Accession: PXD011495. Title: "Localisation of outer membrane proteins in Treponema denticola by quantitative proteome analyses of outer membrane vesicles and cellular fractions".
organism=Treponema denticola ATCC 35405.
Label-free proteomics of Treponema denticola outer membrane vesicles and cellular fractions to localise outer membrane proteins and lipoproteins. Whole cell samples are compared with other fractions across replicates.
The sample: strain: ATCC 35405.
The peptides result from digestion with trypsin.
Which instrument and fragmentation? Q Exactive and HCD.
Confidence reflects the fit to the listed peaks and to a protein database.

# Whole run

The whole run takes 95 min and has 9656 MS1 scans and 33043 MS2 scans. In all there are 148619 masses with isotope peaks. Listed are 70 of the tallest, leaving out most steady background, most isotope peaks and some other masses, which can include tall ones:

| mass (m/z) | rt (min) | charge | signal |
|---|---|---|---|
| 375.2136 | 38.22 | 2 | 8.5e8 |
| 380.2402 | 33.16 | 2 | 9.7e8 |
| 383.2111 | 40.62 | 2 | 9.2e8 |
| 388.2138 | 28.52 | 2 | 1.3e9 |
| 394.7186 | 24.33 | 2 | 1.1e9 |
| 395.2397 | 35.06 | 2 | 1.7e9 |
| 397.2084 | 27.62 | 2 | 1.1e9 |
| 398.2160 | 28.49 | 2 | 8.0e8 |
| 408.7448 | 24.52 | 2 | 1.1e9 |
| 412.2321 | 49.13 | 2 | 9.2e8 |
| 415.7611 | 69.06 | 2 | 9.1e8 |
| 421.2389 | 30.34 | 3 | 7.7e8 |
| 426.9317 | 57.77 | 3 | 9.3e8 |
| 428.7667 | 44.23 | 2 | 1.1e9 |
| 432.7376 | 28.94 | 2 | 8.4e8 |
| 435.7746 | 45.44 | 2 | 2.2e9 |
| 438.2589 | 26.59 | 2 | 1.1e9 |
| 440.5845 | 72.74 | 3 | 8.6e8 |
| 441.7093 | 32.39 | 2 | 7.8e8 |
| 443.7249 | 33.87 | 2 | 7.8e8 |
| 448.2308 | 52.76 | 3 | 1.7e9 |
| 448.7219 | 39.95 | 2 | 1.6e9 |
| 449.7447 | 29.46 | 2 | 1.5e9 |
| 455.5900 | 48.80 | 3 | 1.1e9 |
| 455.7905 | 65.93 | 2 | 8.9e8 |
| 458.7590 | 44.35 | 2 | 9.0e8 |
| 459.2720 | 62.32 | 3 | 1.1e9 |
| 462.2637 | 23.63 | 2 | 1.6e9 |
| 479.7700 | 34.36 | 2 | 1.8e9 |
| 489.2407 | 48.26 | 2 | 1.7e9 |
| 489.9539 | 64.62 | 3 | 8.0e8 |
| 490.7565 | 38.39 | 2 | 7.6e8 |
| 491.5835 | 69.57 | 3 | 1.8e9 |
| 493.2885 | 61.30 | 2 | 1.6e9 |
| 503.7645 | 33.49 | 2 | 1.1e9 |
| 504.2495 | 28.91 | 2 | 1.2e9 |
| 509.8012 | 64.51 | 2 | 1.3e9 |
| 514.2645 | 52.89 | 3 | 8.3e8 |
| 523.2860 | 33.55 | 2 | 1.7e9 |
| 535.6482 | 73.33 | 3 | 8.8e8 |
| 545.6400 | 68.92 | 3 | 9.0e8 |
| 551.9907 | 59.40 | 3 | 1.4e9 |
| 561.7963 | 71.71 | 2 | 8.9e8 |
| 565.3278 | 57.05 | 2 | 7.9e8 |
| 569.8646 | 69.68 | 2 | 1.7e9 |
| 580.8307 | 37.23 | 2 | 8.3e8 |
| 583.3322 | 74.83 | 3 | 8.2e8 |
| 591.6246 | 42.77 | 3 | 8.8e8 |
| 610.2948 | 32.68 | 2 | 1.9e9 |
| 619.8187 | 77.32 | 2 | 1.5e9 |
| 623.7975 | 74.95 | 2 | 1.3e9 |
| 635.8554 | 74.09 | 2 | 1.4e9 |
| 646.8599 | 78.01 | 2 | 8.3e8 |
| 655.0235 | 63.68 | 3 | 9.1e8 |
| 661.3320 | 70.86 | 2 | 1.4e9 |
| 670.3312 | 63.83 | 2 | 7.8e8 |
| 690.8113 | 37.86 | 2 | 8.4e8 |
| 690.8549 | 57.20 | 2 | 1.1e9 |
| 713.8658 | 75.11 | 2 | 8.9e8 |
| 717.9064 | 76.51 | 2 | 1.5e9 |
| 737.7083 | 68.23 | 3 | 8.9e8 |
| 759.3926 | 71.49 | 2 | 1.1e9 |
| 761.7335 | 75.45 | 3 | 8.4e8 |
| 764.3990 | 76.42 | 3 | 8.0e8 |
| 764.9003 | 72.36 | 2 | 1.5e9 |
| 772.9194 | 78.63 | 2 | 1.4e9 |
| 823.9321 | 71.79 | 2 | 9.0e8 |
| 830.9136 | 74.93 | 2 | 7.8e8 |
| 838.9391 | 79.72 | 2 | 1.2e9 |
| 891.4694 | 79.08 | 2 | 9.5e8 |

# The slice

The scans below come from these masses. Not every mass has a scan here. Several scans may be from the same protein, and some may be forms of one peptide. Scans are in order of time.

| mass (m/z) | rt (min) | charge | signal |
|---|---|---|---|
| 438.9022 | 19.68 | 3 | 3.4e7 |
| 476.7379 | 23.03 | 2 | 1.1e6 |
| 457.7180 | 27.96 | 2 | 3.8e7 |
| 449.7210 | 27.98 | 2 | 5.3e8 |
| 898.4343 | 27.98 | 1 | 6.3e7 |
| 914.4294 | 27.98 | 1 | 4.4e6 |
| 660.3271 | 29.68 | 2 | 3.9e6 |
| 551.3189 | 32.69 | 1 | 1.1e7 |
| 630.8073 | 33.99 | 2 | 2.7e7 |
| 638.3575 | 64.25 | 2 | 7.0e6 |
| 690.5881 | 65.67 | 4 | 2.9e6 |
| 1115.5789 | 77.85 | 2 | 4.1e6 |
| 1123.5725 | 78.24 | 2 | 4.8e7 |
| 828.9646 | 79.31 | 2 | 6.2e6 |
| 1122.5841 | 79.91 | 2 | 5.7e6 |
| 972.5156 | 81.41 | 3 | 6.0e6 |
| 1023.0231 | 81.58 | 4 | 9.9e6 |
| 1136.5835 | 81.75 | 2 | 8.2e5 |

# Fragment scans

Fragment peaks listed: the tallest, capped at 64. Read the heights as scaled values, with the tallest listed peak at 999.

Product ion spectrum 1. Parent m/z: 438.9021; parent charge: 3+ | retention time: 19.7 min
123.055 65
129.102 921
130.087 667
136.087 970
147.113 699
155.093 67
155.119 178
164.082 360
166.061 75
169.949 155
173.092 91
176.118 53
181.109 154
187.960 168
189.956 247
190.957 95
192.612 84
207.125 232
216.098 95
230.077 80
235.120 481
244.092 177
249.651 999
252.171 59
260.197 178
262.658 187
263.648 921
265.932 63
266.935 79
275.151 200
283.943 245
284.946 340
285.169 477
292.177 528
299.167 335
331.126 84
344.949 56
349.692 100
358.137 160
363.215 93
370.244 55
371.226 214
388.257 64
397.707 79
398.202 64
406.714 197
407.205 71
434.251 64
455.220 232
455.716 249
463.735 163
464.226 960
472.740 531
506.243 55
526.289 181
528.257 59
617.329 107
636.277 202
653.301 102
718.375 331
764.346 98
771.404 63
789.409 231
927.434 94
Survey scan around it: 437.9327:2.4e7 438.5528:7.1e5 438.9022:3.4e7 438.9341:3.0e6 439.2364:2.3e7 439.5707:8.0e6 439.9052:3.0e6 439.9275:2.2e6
Leading candidate: no confident match

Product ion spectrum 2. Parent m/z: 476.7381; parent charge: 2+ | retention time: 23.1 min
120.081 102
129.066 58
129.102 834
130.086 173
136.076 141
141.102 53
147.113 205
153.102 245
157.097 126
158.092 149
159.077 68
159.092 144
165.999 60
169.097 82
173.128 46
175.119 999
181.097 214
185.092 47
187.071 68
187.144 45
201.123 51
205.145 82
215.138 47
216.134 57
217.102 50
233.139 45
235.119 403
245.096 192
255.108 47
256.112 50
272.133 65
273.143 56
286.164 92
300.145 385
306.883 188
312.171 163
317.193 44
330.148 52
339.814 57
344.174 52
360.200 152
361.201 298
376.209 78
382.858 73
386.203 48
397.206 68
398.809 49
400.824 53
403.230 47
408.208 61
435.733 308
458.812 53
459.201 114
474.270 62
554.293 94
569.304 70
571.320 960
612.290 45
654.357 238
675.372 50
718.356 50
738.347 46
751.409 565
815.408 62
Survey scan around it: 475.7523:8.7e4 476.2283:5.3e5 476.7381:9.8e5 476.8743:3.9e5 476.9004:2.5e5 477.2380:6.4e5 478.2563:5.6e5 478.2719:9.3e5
Leading candidate: HPM(+15.99)PALDR
Reliability: firm
Protein: Hexokinase family protein (TDE_2469, Q73JR5)
Fragment assignments: y1-NH3 (158.092), y1 (175.119), b2 (235.119), y2-H2O (272.133), y5++ (286.164), y7-CH4SO++ (376.209), y3-NH3 (386.203), int PALD (397.206), y3 (403.230), y7++ (408.208), y4 (474.270), y5-NH3 (554.293), y5 (571.320), y6-CH4SO (654.357), y6 (718.356), y7-CH4SO (751.409), y7 (815.408)

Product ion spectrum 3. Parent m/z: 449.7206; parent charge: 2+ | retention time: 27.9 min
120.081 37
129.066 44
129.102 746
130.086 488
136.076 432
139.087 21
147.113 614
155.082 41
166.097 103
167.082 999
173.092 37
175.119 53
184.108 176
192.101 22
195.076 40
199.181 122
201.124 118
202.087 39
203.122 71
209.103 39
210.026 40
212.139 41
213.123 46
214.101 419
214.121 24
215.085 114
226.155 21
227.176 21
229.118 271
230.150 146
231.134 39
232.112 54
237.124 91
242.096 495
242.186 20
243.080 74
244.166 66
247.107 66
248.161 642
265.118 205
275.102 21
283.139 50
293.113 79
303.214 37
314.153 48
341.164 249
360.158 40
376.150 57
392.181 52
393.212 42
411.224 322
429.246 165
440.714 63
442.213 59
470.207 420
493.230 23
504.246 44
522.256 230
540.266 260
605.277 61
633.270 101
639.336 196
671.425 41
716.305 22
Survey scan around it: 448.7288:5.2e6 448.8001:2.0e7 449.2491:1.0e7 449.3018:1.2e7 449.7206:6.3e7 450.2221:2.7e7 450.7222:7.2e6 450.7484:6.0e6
Leading candidate: QMVEYTK
Reliability: firm
Protein: Flagellin (TDE_1477, Q73MN1)
Fragment assignments: y1-H2O (129.102), y1-NH3 (130.086), Y immonium (136.076), y1 (147.113), int VE-CO (201.124), int VE (229.118), y2-H2O (230.150), y2-NH3 (231.134), a2 (232.112), int YT-CO (237.124), b2-H2O (242.096), b2-NH3 (243.080), int YT-H2O (247.107), y2 (248.161), int YT (265.118), int EY-H2O (275.102), int EY (293.113), b3-H2O (341.164), int MVE (360.158), int VEY (392.181), y3-H2O (393.212), y3 (411.224), parent-H2O++ (440.714), b4-H2O (470.207), int VEYT (493.230), y4-H2O (522.256), y4 (540.266), b5-H2O (633.270), y5 (639.336)

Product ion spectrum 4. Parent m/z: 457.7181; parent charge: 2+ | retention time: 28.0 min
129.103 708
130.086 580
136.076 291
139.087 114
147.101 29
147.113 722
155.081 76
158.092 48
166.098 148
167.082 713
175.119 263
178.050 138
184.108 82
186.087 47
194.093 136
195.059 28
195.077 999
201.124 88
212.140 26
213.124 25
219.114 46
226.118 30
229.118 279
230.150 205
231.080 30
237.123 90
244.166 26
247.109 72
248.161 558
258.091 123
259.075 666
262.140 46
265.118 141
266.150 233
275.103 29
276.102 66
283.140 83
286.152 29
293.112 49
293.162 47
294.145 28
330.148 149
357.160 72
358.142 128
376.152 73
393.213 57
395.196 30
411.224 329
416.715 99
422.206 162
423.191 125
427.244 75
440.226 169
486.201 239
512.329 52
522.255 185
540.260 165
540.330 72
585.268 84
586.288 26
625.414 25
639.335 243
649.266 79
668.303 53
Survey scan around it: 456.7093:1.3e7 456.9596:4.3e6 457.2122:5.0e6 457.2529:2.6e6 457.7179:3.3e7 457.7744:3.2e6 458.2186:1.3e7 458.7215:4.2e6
Against scan 3, the neutral mass is about 16.00 Da heavier. Shared peaks include that scan's y1, y2, y3 and y5.
Leading candidate: QM(+15.99)VEYTK
Reliability: firm
Protein: Flagellin (TDE_1477, Q73MN1)
Fragment assignments: y1-H2O (129.103), y1-NH3 (130.086), Y immonium (136.076), y1 (147.113), int VE-CO (201.124), int M(+15.99)V-CO (219.114), int VE (229.118), y2-H2O (230.150), int YT-CO (237.123), int M(+15.99)V (247.109), y2 (248.161), b2-H2O (258.091), b2-NH3 (259.075), int YT (265.118), int EY-H2O (275.103), b2 (276.102), int EY (293.112), b3-H2O (357.160), b3-NH3 (358.142), int M(+15.99)VE (376.152), y3-H2O (393.213), y3 (411.224), b4-H2O (486.201), y4-H2O (522.255), y5 (639.335), b5-H2O (649.266)

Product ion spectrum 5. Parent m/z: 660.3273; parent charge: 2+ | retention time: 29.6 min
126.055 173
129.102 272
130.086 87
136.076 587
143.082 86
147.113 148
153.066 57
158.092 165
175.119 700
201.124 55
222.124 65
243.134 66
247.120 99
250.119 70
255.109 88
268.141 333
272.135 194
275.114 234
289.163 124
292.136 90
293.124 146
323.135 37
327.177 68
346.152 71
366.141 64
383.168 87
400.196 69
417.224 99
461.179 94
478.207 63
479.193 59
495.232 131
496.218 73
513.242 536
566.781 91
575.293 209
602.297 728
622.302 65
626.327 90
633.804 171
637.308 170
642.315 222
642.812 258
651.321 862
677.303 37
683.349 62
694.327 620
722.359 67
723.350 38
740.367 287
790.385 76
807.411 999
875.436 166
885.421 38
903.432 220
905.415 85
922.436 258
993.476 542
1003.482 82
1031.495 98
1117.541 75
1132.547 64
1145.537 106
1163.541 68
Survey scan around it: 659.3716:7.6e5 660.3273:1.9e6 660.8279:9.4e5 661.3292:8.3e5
Leading candidate: (+42.01)-QRADLGGYQNR
Reliability: good
Protein: Flagellin (TDE_1477, Q73MN1)
Fragment assignments: Y immonium (136.076), a1 (143.082), y1-NH3 (158.092), y1 (175.119), y2-NH3 (272.135), y2 (289.163), b2 (327.177), y3-NH3 (400.196), y3 (417.224), b4-H2O (495.232), b4-NH3 (496.218), b4 (513.242), y10-NH3++ (566.781), y10++ (575.293), b5 (626.327), y5 (637.308), parent-H2O++ (651.321), y6-NH3 (677.303), b6 (683.349), y6 (694.327), b7-H2O (722.359), b7-NH3 (723.350), b7 (740.367), y7-NH3 (790.385), y7 (807.411), a8 (875.436), b8-H2O (885.421), b8 (903.432), y8-NH3 (905.415), y8 (922.436), y9 (993.476), b9 (1031.495), a10 (1117.541), y10-NH3 (1132.547), b10 (1145.537)

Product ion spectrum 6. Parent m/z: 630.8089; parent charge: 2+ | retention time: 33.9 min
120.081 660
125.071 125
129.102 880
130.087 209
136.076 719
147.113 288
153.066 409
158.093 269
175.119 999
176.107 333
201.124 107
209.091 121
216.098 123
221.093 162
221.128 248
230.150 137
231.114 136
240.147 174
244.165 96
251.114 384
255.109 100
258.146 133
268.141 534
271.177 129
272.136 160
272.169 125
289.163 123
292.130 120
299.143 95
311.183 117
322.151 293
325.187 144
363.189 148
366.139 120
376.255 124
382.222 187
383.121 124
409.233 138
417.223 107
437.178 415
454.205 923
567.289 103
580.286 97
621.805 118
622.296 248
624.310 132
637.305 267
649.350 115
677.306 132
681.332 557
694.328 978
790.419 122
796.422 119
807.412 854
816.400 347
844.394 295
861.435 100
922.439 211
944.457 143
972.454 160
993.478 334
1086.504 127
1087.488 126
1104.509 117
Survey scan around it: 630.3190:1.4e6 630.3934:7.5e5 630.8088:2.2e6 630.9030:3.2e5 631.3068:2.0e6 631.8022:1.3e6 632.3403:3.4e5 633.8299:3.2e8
Compared with scan 5, this peptide measures about 59.04 Da lighter. The peaks in common include that scan's y1, y2, y3, y5, y6, y7, y8 and y9. Shifted by that mass: scan 5's b2 to 268.141, b4 to 454.205, b5 to 567.289, b6 to 624.310, b7 to 681.332.
Leading candidate: (-17.03)-QRADLGGYQNR
Reliability: firm
Protein: Flagellin (TDE_1477, Q73MN1)
Fragment assignments: Y immonium (136.076), y1-NH3 (158.093), y1 (175.119), int GY (221.093), a2 (240.147), b2-NH3 (251.114), b2 (268.141), y2-NH3 (272.136), y2 (289.163), int YQ (292.130), a3 (311.183), b3-NH3 (322.151), y3 (417.223), b4-NH3 (437.178), b4 (454.205), b5 (567.289), y4 (580.286), parent-H2O++ (621.805), parent-NH3++ (622.296), b6 (624.310), y5 (637.305), y6-NH3 (677.306), b7 (681.332), y6 (694.328), y7 (807.412), a8 (816.400), b8 (844.394), y8 (922.439), a9 (944.457), b9 (972.454), y9 (993.478), b10 (1086.504)

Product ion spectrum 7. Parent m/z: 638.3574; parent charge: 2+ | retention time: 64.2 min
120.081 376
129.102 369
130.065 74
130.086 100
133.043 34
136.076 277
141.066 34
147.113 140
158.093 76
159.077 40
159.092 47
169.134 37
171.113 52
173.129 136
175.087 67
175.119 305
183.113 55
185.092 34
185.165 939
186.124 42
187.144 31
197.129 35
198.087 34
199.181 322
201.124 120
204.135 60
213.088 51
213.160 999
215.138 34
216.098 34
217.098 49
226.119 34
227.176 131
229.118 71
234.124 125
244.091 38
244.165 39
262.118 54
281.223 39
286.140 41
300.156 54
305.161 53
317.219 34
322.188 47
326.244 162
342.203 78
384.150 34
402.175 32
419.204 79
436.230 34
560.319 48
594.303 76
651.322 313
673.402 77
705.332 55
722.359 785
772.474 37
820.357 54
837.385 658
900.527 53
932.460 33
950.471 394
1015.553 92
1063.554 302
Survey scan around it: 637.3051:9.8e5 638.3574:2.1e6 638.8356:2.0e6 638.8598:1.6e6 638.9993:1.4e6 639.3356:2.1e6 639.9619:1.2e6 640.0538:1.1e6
Leading candidate: VIIIDAGGTNFR
Reliability: firm
Protein: Hexokinase family protein (TDE_2469, Q73JR5)
Fragment assignments: F immonium (120.081), int GT-H2O (141.066), y1-NH3 (158.093), int GT (159.077), y1 (175.119), a2 (185.165), int TN-H2O (198.087), int II-CO (199.181), int ID-CO (201.124), b2 (213.160), int TN (216.098), int II (227.176), int ID (229.118), int NF-CO (234.124), int DAG (244.091), int NF (262.118), int IDA (300.156), y2-NH3 (305.161), y2 (322.188), b3 (326.244), int IID (342.203), y3 (436.230), y5 (594.303), y6 (651.322), y7-NH3 (705.332), y7 (722.359), y8-NH3 (820.357), y8 (837.385), y9-H2O (932.460), y9 (950.471), y10 (1063.554)

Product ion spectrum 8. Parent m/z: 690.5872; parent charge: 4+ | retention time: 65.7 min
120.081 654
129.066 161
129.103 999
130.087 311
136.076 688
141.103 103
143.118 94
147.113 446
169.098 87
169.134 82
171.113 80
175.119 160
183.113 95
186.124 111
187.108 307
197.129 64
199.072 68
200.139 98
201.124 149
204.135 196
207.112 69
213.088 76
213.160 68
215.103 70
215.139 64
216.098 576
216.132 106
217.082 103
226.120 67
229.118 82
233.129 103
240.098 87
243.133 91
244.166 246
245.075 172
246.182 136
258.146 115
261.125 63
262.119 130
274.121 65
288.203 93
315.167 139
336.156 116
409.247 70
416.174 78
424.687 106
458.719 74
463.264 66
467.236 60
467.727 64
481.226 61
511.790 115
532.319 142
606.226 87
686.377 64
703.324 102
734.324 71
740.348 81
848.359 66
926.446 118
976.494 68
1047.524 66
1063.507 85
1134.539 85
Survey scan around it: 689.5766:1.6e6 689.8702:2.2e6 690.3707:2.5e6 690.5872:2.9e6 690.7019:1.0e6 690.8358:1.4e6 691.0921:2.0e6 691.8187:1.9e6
Leading candidate: EQNHDKNIFSGIIEAHSVSEDYVK
Reliability: good
Protein: Hexokinase family protein (TDE_2469, Q73JR5)
Fragment assignments: F immonium (120.081), y1-H2O (129.103), y1-NH3 (130.087), Y immonium (136.076), y1 (147.113), b2-H2O (240.098), y2 (246.182), int SGI (258.146), y3 (409.247), b7-H2O++ (424.687), b8-H2O++ (481.226), b5-H2O (606.226), b6-H2O (734.324), y6 (740.348), b7-H2O (848.359), y8 (926.446), y9 (1063.507), y10 (1134.539)

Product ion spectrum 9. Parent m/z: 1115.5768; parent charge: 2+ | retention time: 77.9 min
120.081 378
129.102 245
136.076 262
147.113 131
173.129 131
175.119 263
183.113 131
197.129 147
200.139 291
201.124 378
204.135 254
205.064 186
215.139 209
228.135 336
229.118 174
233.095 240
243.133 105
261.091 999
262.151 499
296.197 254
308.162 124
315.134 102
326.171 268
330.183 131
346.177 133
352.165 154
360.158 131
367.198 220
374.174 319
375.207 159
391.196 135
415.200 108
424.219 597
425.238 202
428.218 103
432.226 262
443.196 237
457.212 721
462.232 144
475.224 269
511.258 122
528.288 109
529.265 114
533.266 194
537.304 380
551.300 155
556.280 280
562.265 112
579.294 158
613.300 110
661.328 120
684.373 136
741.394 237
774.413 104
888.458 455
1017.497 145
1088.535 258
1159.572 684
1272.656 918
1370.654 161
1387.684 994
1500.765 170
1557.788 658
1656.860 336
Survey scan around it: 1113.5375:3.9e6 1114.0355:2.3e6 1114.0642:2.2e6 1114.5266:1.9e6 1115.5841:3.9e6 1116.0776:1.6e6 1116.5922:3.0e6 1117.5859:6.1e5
Leading candidate: MELTVVGIDIAAENLQAAESR
Reliability: firm
Protein: Flagellin (TDE_1477, Q73MN1)
Fragment assignments: int TV-CO (173.129), y1 (175.119), int TV-H2O (183.113), int LT-H2O (197.129), int NL-CO (200.139), int TV (201.124), int LT (215.139), int NL (228.135), int ID (229.118), a2 (233.095), int EL (243.133), b2 (261.091), y2 (262.151), a3 (346.177), b3 (374.174), y3 (391.196), int AENL (428.218), b4-H2O (457.212), y4 (462.232), b4 (475.224), y5 (533.266), b5-H2O (556.280), y6 (661.328), y7 (774.413), y8 (888.458), y9 (1017.497), y10 (1088.535), y11 (1159.572), y12 (1272.656), y13-NH3 (1370.654), y13 (1387.684), y14 (1500.765), y15 (1557.788), y16 (1656.860)

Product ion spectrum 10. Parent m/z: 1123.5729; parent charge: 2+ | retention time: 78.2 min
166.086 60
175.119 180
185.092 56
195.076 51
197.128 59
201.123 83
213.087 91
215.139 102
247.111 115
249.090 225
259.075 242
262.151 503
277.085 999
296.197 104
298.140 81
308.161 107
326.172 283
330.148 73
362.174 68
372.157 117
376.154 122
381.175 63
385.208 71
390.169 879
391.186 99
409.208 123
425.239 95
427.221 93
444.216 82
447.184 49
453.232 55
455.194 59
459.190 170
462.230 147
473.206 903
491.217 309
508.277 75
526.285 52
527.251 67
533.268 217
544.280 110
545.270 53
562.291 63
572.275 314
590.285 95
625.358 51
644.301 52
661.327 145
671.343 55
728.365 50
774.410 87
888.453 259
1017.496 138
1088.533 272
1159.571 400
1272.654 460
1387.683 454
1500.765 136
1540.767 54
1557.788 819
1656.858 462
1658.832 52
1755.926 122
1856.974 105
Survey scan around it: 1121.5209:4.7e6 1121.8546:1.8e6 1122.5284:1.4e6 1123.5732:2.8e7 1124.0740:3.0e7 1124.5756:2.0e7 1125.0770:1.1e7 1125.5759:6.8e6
Against scan 9, this peptide measures about 15.99 Da heavier. Shared peaks include scan 9's y9, y10, y11, y12, y13, y14, y15 and y16. Shifted by that mass: that scan's b2 to 277.085, b3 to 390.169, b4 to 491.217.
Leading candidate: M(+15.99)ELTVVGIDIAAENLQAAESR
Reliability: firm
Protein: Flagellin (TDE_1477, Q73MN1)
Fragment assignments: y1 (175.119), int LT-H2O (197.128), int TV (201.123), b2-CH4SO (213.087), int LT (215.139), a2 (249.090), b2-H2O (259.075), y2 (262.151), b2 (277.085), b3-CH4SO (326.172), a3 (362.174), b3-H2O (372.157), int VGID (385.208), b3 (390.169), b4-CH4SO (427.221), y4-H2O (444.216), y4 (462.230), b4-H2O (473.206), b4 (491.217), b5-CH4SO (526.285), y5 (533.268), a5 (562.291), b5-H2O (572.275), b5 (590.285), b6-CH4SO (625.358), y6-NH3 (644.301), y6 (661.327), b6-H2O (671.343), b7-H2O (728.365), y7 (774.410), y8 (888.453), y9 (1017.496), y10 (1088.533), y11 (1159.571), y12 (1272.654), y13 (1387.683), y14 (1500.765), y15-NH3 (1540.767), y15 (1557.788), y16 (1656.858), y17 (1755.926), y18 (1856.974)

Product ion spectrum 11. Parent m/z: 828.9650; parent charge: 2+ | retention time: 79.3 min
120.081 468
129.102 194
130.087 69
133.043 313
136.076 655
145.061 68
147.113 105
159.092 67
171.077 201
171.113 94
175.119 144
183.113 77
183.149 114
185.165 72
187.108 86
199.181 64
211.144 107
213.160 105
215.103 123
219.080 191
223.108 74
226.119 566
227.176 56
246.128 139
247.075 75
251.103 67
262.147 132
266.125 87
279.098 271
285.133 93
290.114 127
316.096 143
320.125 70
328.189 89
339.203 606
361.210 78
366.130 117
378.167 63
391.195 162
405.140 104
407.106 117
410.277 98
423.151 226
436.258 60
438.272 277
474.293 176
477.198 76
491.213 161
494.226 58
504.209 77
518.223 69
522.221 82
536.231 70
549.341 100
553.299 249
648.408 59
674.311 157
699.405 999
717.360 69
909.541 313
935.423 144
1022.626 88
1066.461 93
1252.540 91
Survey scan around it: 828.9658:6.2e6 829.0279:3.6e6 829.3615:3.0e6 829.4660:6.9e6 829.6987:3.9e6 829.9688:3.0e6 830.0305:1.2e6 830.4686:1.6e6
Leading candidate: GSYDVLLPIPQLVDK
Reliability: firm
Protein: Transglutaminase-like domain-containing protein (TDE_1826, Q73LN6)
Fragment assignments: y1-H2O (129.102), y1-NH3 (130.087), Y immonium (136.076), b2 (145.061), y1 (147.113), b3-H2O (290.114), int DVL (328.189), int IPQ (339.203), y3 (361.210), int SYD (366.130), int YDV (378.167), b4-H2O (405.140), b4 (423.151), int PIPQ (436.258), int PQLV (438.272), y4 (474.293), a5 (494.226), b5-H2O (504.209), b5 (522.221), int PIPQL (549.341), int PQLVD (553.299), int PIPQLV (648.408), y6 (699.405), y8 (909.541), y9 (1022.626)

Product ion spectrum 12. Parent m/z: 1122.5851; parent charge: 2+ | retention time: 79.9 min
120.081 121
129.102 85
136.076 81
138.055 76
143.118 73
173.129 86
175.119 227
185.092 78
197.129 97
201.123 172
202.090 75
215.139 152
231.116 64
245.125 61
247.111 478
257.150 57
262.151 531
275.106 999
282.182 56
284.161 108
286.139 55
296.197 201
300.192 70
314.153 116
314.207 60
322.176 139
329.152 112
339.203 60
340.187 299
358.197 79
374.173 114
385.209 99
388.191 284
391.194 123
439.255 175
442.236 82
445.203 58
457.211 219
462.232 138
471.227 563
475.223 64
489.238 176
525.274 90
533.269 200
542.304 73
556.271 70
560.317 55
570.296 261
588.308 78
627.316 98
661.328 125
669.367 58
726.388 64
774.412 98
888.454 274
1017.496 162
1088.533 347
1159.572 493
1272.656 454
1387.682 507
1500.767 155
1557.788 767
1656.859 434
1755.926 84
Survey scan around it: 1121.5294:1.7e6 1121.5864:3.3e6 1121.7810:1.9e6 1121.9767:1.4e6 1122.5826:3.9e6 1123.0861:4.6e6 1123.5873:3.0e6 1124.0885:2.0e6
Against scan 9, the neutral mass is about 14.02 Da heavier. Recurring here: that scan's y9, y10, y11, y12, y13, y14, y15 and y16. Shifted by that mass: that scan's b2 to 275.106, b3 to 388.191, b4 to 489.238.
Leading candidate: ME(+14.02)LTVVGIDIAAENLQAAESR
Reliability: good
Protein: Flagellin (TDE_1477, Q73MN1)
Fragment assignments: int TV-CO (173.129), y1 (175.119), int LT-H2O (197.129), int TV (201.123), int LT (215.139), y2-NH3 (245.125), a2 (247.111), int E(+14.02)L (257.150), y2 (262.151), b2 (275.106), int TVV-H2O (282.182), int GID (286.139), int LTV-H2O (296.197), int TVV (300.192), int LTV (314.207), int E(+14.02)LT-H2O (340.187), int E(+14.02)LT (358.197), int VGID (385.209), b3 (388.191), y3 (391.194), y4-NH3 (445.203), y4 (462.232), b4-H2O (471.227), b4 (489.238), y5 (533.269), b5-H2O (570.296), b5 (588.308), y6 (661.328), b6-H2O (669.367), b7-H2O (726.388), y7 (774.412), y8 (888.454), y9 (1017.496), y10 (1088.533), y11 (1159.572), y12 (1272.656), y13 (1387.682), y14 (1500.767), y15 (1557.788), y16 (1656.859), y17 (1755.926)

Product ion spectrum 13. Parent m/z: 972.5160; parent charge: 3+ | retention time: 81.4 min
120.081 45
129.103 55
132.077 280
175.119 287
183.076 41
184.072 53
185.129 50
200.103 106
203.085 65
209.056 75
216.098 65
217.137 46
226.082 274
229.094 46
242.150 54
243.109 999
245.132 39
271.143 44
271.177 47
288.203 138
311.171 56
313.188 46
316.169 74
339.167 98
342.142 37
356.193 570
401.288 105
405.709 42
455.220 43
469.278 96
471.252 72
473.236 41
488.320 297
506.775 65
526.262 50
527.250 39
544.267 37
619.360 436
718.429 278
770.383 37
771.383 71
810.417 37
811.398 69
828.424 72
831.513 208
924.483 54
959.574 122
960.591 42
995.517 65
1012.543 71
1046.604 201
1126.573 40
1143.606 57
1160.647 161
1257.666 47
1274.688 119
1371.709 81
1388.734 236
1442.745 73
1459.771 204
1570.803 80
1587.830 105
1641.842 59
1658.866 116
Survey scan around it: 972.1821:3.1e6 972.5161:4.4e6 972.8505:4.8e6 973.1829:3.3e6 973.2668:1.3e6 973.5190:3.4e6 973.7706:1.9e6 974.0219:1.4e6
Leading candidate: NQILSNTGIAMLAQANNNSQLVMSLLR at M+1
Reliability: firm
Protein: Flagellin (TDE_1477, Q73MN1)
Fragment assignments: y1 (175.119), int IA (185.129), int AQ (200.103), int AM (203.085), int NT (216.098), int ML-CO (217.137), b2-NH3 (226.082), int NN (229.094), int QI (242.150), b2 (243.109), int ML (245.132), int AQA (271.143), y2-NH3 (271.177), y2 (288.203), int LAQ (313.188), int IAM (316.169), b3-NH3 (339.167), b3 (356.193), y3 (401.288), b4 (469.278), y4 (488.320), y5 (619.360), y6 (718.429), b8-H2O (810.417), b8-NH3 (811.398), b8 (828.424), y7 (831.513), b9-NH3 (924.483), y8 (959.574), b10-NH3 (995.517), b10 (1012.543), y9 (1046.604), y10 (1160.647), y11-NH3 (1257.666), y11 (1274.688), y12-NH3 (1371.709), y12 (1388.734), y13-NH3 (1442.745), y13 (1459.771), y14-NH3 (1570.803), y14 (1587.830), y15-NH3 (1641.842), y15 (1658.866)

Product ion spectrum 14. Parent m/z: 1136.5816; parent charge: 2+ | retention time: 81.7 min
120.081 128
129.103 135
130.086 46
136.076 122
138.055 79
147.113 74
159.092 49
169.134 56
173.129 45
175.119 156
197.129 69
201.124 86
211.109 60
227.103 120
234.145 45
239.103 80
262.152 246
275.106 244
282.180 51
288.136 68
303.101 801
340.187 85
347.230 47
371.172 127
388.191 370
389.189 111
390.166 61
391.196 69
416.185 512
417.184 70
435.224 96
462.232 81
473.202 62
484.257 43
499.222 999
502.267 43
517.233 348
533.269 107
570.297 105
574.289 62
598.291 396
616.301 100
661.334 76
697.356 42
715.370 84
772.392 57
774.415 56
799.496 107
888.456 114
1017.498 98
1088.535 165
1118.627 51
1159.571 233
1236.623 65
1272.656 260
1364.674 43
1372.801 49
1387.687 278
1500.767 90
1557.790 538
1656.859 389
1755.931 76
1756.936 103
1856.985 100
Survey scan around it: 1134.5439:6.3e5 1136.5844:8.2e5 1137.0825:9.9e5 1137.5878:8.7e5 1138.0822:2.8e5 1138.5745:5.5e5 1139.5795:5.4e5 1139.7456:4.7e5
Relative to scan 10, the neutral mass is about 26.02 Da heavier. Shared peaks include that scan's y11, y12, y13, y14, y15, y16, y17 and y18. Shifted by that mass: that scan's b2 to 303.101, b3 to 416.185, b4 to 517.233, b5 to 616.301.
Leading candidate: (+26.02)-M(+15.99)ELTVVGIDIAAENLQAAESR
Reliability: good
Protein: Flagellin (TDE_1477, Q73MN1)
Fragment assignments: int TV-CO (173.129), y1 (175.119), int TV (201.124), b2-CH4SO (239.103), y2 (262.152), a2 (275.106), b2 (303.101), a3 (388.191), y3 (391.196), b3 (416.185), y4 (462.232), b4-H2O (499.222), b4 (517.233), y5 (533.269), b5-H2O (598.291), b5 (616.301), y6 (661.334), b6-H2O (697.356), b6 (715.370), b7 (772.392), y7 (774.415), y8 (888.456), y9 (1017.498), y10 (1088.535), y11 (1159.571), y12 (1272.656), y13 (1387.687), y14 (1500.767), y15 (1557.790), y16 (1656.859), y17 (1755.931), y17 M+1 (1756.936), y18 (1856.985)

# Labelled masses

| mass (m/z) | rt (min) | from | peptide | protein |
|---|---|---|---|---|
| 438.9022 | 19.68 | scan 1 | no label | - |
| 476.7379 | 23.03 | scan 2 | HPM(+15.99)PALDR | Hexokinase family protein (Q73JR5) |
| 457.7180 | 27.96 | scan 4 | QM(+15.99)VEYTK | Flagellin (Q73MN1) |
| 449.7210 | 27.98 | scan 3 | QMVEYTK | Flagellin (Q73MN1) |
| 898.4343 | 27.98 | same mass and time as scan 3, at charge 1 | QMVEYTK | Flagellin (Q73MN1) |
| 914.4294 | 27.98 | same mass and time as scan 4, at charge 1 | QM(+15.99)VEYTK | Flagellin (Q73MN1) |
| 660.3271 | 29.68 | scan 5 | (+42.01)-QRADLGGYQNR | Flagellin (Q73MN1) |
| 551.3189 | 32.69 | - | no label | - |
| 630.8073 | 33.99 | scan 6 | (-17.03)-QRADLGGYQNR | Flagellin (Q73MN1) |
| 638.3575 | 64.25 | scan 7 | VIIIDAGGTNFR | Hexokinase family protein (Q73JR5) |
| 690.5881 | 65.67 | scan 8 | EQNHDKNIFSGIIEAHSVSEDYVK | Hexokinase family protein (Q73JR5) |
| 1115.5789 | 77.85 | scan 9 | MELTVVGIDIAAENLQAAESR | Flagellin (Q73MN1) |
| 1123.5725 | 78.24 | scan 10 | M(+15.99)ELTVVGIDIAAENLQAAESR | Flagellin (Q73MN1) |
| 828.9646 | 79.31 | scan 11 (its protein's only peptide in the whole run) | GSYDVLLPIPQLVDK | Transglutaminase-like domain-containing protein (Q73LN6) (rests on one peptide) |
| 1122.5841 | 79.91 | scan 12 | ME(+14.02)LTVVGIDIAAENLQAAESR | Flagellin (Q73MN1) |
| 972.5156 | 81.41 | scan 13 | NQILSNTGIAMLAQANNNSQLVMSLLR at M+1 | Flagellin (Q73MN1) |
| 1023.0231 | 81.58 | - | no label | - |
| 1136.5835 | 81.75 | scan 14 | (+26.02)-M(+15.99)ELTVVGIDIAAENLQAAESR | Flagellin (Q73MN1) |

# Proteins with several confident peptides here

- Scans 2, 7 and 8: 3 peptides of Hexokinase family protein (TDE_2469, Q73JR5). These scans cover residues 63-74, 94-101 and 322-345 of its 437 residues.
- Scans 3, 4, 5, 6, 9, 10, 12, 13 and 14: 4 peptides of Flagellin (TDE_1477, Q73MN1). These scans cover residues 213-244 and 253-286 of its 286 residues.